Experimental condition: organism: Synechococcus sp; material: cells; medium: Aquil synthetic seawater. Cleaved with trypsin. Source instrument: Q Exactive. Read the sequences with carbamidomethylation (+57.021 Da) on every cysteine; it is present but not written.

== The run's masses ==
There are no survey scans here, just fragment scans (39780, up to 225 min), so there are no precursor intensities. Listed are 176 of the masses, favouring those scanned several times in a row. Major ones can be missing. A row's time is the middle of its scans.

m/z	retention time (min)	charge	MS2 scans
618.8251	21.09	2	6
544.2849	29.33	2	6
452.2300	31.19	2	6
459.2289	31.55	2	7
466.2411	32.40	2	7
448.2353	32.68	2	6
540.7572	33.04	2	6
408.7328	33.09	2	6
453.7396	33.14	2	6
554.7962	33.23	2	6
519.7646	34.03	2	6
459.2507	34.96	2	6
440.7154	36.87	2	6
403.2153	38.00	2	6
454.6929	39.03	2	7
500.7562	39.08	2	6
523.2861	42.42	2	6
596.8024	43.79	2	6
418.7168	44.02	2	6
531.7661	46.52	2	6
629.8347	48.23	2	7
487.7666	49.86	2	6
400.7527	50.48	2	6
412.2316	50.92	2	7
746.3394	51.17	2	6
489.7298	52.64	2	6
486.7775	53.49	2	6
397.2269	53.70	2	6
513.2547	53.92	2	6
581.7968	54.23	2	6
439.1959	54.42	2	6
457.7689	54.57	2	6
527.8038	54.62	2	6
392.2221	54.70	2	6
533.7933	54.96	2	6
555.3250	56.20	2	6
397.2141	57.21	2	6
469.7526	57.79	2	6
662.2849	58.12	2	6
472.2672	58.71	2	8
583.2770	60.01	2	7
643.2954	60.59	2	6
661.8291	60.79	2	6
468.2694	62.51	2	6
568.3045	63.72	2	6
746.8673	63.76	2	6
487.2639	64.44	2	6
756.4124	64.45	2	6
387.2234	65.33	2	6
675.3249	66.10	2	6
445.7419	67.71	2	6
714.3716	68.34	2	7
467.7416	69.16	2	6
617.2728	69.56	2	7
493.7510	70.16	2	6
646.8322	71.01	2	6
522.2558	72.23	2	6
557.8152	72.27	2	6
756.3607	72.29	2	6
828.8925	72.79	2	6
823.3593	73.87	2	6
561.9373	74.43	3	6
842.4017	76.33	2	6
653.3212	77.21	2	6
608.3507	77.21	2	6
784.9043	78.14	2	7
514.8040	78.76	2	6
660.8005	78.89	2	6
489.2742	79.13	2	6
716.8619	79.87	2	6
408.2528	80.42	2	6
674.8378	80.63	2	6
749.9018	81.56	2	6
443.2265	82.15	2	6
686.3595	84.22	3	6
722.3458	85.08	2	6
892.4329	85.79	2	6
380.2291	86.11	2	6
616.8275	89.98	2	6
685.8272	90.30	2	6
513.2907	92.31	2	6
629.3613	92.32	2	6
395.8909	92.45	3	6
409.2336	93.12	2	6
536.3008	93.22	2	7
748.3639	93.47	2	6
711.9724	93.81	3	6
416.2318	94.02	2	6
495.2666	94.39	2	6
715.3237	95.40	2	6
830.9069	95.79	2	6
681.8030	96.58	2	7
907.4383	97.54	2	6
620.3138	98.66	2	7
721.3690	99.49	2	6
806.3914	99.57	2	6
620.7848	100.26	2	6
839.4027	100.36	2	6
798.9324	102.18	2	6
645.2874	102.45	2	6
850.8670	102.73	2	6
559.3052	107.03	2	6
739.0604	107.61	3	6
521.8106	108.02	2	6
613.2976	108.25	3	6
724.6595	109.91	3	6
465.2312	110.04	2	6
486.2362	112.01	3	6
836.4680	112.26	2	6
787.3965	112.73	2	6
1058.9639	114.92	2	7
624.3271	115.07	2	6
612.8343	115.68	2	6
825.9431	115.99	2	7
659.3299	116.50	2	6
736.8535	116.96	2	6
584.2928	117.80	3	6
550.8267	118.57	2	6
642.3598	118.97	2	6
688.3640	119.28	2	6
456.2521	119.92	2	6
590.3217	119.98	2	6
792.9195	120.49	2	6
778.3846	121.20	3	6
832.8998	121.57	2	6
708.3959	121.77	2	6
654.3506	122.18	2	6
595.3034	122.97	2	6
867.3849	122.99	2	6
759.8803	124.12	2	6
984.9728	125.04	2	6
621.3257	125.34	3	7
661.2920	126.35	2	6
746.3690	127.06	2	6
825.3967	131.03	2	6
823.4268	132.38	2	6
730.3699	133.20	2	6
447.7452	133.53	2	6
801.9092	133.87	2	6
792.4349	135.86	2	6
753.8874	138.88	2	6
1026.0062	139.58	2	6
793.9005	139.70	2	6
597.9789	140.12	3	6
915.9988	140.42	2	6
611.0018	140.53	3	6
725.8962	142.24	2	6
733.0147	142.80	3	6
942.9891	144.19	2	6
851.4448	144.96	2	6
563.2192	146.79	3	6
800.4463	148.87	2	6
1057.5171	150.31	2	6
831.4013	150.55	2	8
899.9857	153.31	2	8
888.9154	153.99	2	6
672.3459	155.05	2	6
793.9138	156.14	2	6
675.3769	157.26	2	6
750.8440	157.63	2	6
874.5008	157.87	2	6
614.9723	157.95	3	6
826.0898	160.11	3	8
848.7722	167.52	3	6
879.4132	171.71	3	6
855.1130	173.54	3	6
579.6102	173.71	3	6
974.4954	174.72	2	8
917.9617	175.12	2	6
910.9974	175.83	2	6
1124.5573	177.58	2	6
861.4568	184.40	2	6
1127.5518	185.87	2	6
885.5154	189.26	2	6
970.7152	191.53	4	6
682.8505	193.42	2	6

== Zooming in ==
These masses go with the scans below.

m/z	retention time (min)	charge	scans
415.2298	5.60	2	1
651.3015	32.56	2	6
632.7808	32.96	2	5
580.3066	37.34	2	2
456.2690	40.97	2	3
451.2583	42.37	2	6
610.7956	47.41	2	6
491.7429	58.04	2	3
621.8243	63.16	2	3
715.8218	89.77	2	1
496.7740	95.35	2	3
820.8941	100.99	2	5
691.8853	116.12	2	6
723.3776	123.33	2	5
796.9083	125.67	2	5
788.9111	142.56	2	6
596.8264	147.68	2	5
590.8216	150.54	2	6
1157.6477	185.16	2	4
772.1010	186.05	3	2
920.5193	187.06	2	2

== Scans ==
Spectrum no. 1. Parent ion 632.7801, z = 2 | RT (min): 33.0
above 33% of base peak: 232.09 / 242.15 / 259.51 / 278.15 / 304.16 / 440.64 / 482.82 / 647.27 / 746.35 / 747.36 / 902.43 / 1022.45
Matches:
- SGSMGVVGGNDER (strong, 90%)
Fragment assignments: 232.09: b3, 304.16: y2, 647.27: y6, 746.35: y7, 902.43: y9

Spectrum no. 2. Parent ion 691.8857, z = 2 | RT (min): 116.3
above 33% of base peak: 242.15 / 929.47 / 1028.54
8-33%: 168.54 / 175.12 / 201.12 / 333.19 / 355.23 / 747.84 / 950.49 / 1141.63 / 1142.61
Matches:
- LQLVGAPELEGTR (strong, 90%)
Fragment assignments: 175.12: y1, 242.15: b2, 333.19: y3, 355.23: b3, 929.47: y9, 1028.54: y10, 1141.63: y11

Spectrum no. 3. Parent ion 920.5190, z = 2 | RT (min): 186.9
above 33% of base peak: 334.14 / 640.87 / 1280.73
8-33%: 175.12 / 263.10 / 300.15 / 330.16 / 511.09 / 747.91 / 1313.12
Matches:
- FDAILPPGTGAILAVAASR (weak, 60%)
Fragment assignments: 175.12: y1, 263.10: b2, 300.15: DAI internal, 334.14: b3, 640.87: y14(2+), 1280.73: y14

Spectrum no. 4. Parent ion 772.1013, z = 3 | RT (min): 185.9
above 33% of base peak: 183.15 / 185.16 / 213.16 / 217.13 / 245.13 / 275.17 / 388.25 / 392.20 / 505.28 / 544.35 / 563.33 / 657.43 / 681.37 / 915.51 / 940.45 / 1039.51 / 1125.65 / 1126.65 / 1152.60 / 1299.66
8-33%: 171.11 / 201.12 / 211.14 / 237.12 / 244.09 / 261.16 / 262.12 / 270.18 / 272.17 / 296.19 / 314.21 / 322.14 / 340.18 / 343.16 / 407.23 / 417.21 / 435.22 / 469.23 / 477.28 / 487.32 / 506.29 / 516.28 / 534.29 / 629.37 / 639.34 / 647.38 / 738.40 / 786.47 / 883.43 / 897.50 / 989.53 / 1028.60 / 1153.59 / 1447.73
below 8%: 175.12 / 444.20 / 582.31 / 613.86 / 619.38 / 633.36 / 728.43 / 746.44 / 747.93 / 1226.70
Matches:
- LVTYGIVAGDVTPIEEIGVIGAK (very strong, 99%)
Fragment assignments: 185.16: a2, 201.12: y2-17, 213.16: b2, 244.09: AGD internal, 270.18: GIV internal, 275.17: y3, 296.19: b3-18, 314.21: b3, 322.14: TYG internal, 340.18: PIE internal, 343.16: VAGD internal, 388.25: y4, 435.22: TYGI internal, 469.23: PIEE internal, 487.32: y5, 506.29: y10-17(2+), 516.28: b5-18, 534.29: b5, 544.35: y6, 563.33: y11(2+), 582.31: PIEEI internal, 619.38: a6, 629.37: b6-18, 639.34: PIEEIG internal, 647.38: b6, 657.43: y7, 728.43: b7-18, 746.44: b7, 786.47: y8, 897.50: y9-18, 915.51: y9, 989.53: b10, 1028.60: y10, 1125.65: y11, 1126.65: y11 iso1, 1226.70: y12

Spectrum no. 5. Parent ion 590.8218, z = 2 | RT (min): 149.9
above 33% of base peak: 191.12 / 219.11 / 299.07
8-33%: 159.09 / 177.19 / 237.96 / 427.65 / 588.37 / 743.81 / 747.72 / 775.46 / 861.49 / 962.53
Matches:
- FATSWTNLIK (strong, 85%)
Fragment assignments: 159.09: immonium W, 191.12: a2, 219.11: b2, 588.37: y5, 861.49: y7, 962.53: y8

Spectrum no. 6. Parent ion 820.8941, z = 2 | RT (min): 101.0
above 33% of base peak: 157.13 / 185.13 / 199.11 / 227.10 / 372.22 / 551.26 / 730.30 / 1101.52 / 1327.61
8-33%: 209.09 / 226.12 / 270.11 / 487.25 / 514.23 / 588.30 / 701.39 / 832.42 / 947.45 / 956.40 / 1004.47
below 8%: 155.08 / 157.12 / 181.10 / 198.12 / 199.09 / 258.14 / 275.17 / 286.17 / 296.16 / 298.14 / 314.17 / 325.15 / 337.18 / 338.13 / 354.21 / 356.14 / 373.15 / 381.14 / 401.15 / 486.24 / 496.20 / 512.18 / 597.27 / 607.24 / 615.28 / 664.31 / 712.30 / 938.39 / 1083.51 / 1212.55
Matches:
- ALEPEPGDMLTDPQK (very strong, 99%)
Fragment assignments: 155.08: PG internal, 157.13: a2, 185.13: b2, 198.12: PQ-28 internal, 199.11: EP-28 internal, 209.09: EP-18 internal, 226.12: PQ internal, 227.10: EP internal, 258.14: y2-17, 270.11: PGD internal, 275.17: y2, 296.16: b3-18, 314.17: b3, 338.13: EPE-18 internal, 354.21: y3-18, 356.14: EPE internal, 372.22: y3, 401.15: PGDM internal, 487.25: y4, 496.20: PEPGD internal, 514.23: PGDML internal, 551.26: y10(2+), 588.30: y5, 615.28: PGDMLT internal, 664.31: y12(2+), 832.42: y7, 947.45: y8, 1004.47: y9, 1083.51: y10-18, 1101.52: y10, 1212.55: y11-18, 1327.61: y12

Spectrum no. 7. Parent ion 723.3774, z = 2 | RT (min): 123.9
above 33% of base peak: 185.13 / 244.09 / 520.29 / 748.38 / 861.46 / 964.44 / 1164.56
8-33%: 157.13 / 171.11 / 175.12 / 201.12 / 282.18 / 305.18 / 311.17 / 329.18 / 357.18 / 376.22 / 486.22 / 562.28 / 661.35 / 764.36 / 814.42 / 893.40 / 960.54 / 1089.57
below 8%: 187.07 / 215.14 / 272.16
Matches:
- ADGLEVLSVADASAK (very strong, 99%)
Fragment assignments: 171.11: GL internal, 187.07: b2, 201.12: y2-17, 244.09: b3, 305.18: y3, 329.18: a4, 357.18: b4, 376.22: y4, 486.22: b5, 562.28: y6, 661.35: y7, 748.38: y8, 861.46: y9, 960.54: y10, 1089.57: y11
Likely co-fragmented peptide: ALVSLAEEDPTFR, 2+, precursor 724.38. Ions: 175.12: y1, 185.13: b2, 520.29: y4, 764.36: y6, 893.40: y7, 964.44: y8

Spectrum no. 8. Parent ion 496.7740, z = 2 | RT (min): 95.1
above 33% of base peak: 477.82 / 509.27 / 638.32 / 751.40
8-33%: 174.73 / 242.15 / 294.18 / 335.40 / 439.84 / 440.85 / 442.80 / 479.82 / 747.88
Matches:
- AGILETNFK (very strong, 99%)
Fragment assignments: 242.15: b3, 294.18: y2, 509.27: y4, 638.32: y5, 751.40: y6

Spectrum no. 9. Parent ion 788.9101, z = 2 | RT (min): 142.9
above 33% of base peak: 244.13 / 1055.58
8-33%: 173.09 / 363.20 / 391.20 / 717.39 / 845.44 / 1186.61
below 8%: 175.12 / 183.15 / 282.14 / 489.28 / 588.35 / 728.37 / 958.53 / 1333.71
Matches:
- TAAFMPLQEVSINR (very strong, 99%)
Fragment assignments: 173.09: b2, 175.12: y1, 244.13: b3, 363.20: a4, 391.20: b4, 489.28: y4, 588.35: y5, 717.39: y6, 845.44: y7, 958.53: y8, 1055.58: y9, 1186.61: y10, 1333.71: y11

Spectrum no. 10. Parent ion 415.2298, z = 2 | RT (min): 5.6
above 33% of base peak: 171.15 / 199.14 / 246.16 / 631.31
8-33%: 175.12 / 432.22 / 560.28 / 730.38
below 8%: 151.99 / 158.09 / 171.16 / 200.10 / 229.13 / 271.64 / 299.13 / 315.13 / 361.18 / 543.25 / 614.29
Matches:
- VVAQADAR (very strong, 99%)
Fragment assignments: 158.09: y1-17, 171.15: a2, 175.12: y1, 199.14: b2, 200.10: AQ internal, 229.13: y2-17, 246.16: y2, 271.64: y5-18(2+), 361.18: y3, 432.22: y4, 543.25: y5-17, 560.28: y5, 614.29: y6-17, 631.31: y6, 730.38: y7

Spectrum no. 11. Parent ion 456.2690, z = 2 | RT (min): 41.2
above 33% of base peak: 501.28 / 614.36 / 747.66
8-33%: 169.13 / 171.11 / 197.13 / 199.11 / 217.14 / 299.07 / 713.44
Matches:
- TPVLTGPAR (strong, 90%)
Fragment assignments: 169.13: PV-28 internal, 171.11: a2, 197.13: PV internal, 199.11: b2, 501.28: y5, 614.36: y6, 713.44: y7

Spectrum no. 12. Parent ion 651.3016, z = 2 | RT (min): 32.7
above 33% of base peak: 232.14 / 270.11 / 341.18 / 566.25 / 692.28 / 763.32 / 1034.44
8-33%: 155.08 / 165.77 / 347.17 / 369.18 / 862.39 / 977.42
Matches:
- VAPGDVATEDDGR (very strong, 99%)
Fragment assignments: 155.08: PG internal, 232.14: y2, 270.11: PGD internal, 347.17: y3, 369.18: PGDV internal, 566.25: y11(2+), 692.28: y6, 763.32: y7, 862.39: y8, 977.42: y9, 1034.44: y10

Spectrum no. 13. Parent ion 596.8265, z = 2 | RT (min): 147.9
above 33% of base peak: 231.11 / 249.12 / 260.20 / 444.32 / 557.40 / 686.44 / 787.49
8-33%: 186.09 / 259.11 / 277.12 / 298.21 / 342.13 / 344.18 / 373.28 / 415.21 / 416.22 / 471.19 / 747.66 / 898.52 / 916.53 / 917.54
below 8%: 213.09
Matches: no reliable match

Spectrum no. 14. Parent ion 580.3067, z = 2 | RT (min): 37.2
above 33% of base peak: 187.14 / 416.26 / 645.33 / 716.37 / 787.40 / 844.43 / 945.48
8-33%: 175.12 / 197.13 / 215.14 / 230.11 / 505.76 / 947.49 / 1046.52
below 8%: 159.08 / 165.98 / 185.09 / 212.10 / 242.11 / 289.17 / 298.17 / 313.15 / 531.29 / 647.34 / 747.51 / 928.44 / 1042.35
Matches:
- ITTGAANDLQR (very strong, 99%)
Fragment assignments: 159.08: TG internal, 175.12: y1, 187.14: a2, 197.13: b2-18, 212.10: TGA-18 internal, 215.14: b2, 230.11: TGA internal, 298.17: b3-18, 416.26: y3, 531.29: y4, 645.33: y5, 716.37: y6, 787.40: y7, 844.43: y8, 928.44: y9-17, 945.48: y9, 1046.52: y10

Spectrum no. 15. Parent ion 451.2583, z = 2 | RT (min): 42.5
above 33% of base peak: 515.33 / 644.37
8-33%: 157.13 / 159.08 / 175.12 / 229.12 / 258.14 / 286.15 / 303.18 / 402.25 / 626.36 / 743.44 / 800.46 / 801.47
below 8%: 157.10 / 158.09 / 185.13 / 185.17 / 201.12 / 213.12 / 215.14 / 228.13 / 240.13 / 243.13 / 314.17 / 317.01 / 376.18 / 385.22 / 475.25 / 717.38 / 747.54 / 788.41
Matches:
- TGVEIVQR (very strong, 99%)
Fragment assignments: 157.10: GV internal, 158.09: y1-17, 159.08: b2, 175.12: y1, 201.12: VE-28 internal, 215.14: EI-28 internal, 228.13: VQ internal, 229.12: VE internal, 240.13: b3-18, 243.13: EI internal, 258.14: b3, 286.15: y2-17, 303.18: y2, 385.22: y3-17, 402.25: y3, 515.33: y4, 626.36: y5-18, 644.37: y5, 743.44: y6, 800.46: y7

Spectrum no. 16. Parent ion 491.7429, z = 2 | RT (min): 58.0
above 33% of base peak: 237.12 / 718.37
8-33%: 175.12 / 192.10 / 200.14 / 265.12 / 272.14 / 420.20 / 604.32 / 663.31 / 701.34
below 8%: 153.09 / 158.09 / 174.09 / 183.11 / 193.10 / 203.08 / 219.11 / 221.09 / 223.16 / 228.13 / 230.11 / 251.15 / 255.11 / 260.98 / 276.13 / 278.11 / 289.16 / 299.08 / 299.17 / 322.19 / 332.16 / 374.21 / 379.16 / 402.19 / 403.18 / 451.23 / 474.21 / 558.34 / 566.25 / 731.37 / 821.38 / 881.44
Matches:
- TYNLAMNR (very strong, 99%)
Fragment assignments: 158.09: y1-17, 175.12: y1, 200.14: NL-28 internal, 203.08: AM internal, 228.13: NL internal, 237.12: a2, 265.12: b2, 272.14: y2-17, 278.11: YN internal, 289.16: y2, 299.17: NLA internal, 379.16: b3, 403.18: y3-17, 420.20: y3, 474.21: y4-17, 604.32: y5, 701.34: y6-17, 718.37: y6, 881.44: y7

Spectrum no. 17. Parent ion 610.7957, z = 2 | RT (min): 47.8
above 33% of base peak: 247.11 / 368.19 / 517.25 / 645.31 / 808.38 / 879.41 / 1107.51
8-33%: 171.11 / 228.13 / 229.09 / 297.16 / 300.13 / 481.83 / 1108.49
Matches:
- VQNAYGAEQIQ (very strong, 98%)
Fragment assignments: 228.13: b2, 517.25: y4, 645.31: y6, 808.38: y7, 879.41: y8

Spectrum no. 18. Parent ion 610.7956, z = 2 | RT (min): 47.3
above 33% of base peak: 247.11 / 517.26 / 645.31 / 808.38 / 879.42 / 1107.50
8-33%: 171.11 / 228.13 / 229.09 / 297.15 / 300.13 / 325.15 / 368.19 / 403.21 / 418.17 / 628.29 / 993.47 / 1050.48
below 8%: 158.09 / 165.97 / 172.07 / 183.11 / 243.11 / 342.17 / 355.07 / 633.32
Same precursor as scan 17. Shared peaks include scan 17's b2, y4, y6, y7 and y8.
Matches:
- VQNAYGAEQIQ (moderate, 80%)
Fragment assignments: 228.13: b2, 243.11: QN internal, 325.15: b3-17, 342.17: b3, 517.26: y4, 628.29: y6-17, 645.31: y6, 808.38: y7, 879.42: y8, 993.47: y9

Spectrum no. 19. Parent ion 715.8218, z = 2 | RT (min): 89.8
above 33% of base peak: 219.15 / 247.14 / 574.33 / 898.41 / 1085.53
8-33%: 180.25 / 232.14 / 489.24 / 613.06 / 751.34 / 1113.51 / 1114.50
Matches:
- LGM(ox)SQFFDEQGR (strong, 90%)
Fragment assignments: 232.14: y2, 489.24: y4, 751.34: y6, 898.41: y7

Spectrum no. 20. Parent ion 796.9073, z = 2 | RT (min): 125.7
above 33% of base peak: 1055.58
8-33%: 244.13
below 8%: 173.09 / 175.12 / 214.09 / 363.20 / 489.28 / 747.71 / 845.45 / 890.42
Against scan 9, the neutral mass is about 15.99 Da heavier. The peaks in common include scan 9's b2, b3, y1, y4, y7 and y9.
Matches:
- TAAFM(ox)PLQEVSINR (strong, 90%)
Fragment assignments: 173.09: b2, 175.12: y1, 244.13: b3, 489.28: y4, 845.45: y7, 1055.58: y9

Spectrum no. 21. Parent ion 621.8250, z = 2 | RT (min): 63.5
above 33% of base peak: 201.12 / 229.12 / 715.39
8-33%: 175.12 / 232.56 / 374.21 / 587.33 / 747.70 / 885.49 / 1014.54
Matches:
- DLEAVQGNIQR (very strong, 99%)
Fragment assignments: 175.12: y1, 201.12: a2, 229.12: b2, 587.33: y5, 715.39: y6, 885.49: y8, 1014.54: y9

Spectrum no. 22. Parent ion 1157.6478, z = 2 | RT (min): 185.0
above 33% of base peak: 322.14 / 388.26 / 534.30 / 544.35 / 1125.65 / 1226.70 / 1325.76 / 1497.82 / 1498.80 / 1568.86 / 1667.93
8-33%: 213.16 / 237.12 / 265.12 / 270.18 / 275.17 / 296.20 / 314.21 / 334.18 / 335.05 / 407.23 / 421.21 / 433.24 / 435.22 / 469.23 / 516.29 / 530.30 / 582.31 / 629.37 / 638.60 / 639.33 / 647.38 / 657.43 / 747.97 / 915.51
Same neutral mass as scan 4, at another charge. Shared peaks include that scan's b6, y3, y4, y6, y7, y9, y11 and y12.
Matches:
- LVTYGIVAGDVTPIEEIGVIGAK (very strong, 99%)
Fragment assignments: 213.16: b2, 237.12: TY-28 internal, 265.12: TY internal, 270.18: GIV internal, 275.17: y3, 296.20: b3-18, 314.21: b3, 322.14: TYG internal, 334.18: YGI internal, 388.26: y4, 421.21: VTYG internal, 433.24: YGIV internal, 435.22: TYGI internal, 469.23: PIEE internal, 516.29: b5-18, 534.30: b5, 544.35: y6, 582.31: PIEEI internal, 629.37: b6-18, 639.33: PIEEIG internal, 647.38: b6, 657.43: y7, 915.51: y9, 1125.65: y11, 1226.70: y12, 1325.76: y13, 1497.82: y15, 1568.86: y16, 1667.93: y17

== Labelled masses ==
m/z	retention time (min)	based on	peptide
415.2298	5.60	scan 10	VVAQADAR
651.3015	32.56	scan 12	VAPGDVATEDDGR
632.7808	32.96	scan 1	SGSMGVVGGNDER
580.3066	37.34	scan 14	ITTGAANDLQR
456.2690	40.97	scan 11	TPVLTGPAR
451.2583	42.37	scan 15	TGVEIVQR
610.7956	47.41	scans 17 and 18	VQNAYGAEQIQ
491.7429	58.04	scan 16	TYNLAMNR
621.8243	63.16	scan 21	DLEAVQGNIQR
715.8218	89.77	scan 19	LGM(ox)SQFFDEQGR
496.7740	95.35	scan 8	AGILETNFK
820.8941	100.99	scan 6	ALEPEPGDMLTDPQK
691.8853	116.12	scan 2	LQLVGAPELEGTR
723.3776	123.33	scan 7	ADGLEVLSVADASAK
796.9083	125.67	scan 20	TAAFM(ox)PLQEVSINR
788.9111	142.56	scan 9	TAAFMPLQEVSINR
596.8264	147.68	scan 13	unknown
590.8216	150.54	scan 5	FATSWTNLIK
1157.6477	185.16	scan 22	LVTYGIVAGDVTPIEEIGVIGAK
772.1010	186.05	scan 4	LVTYGIVAGDVTPIEEIGVIGAK
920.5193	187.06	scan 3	FDAILPPGTGAILAVAASR (uncertain)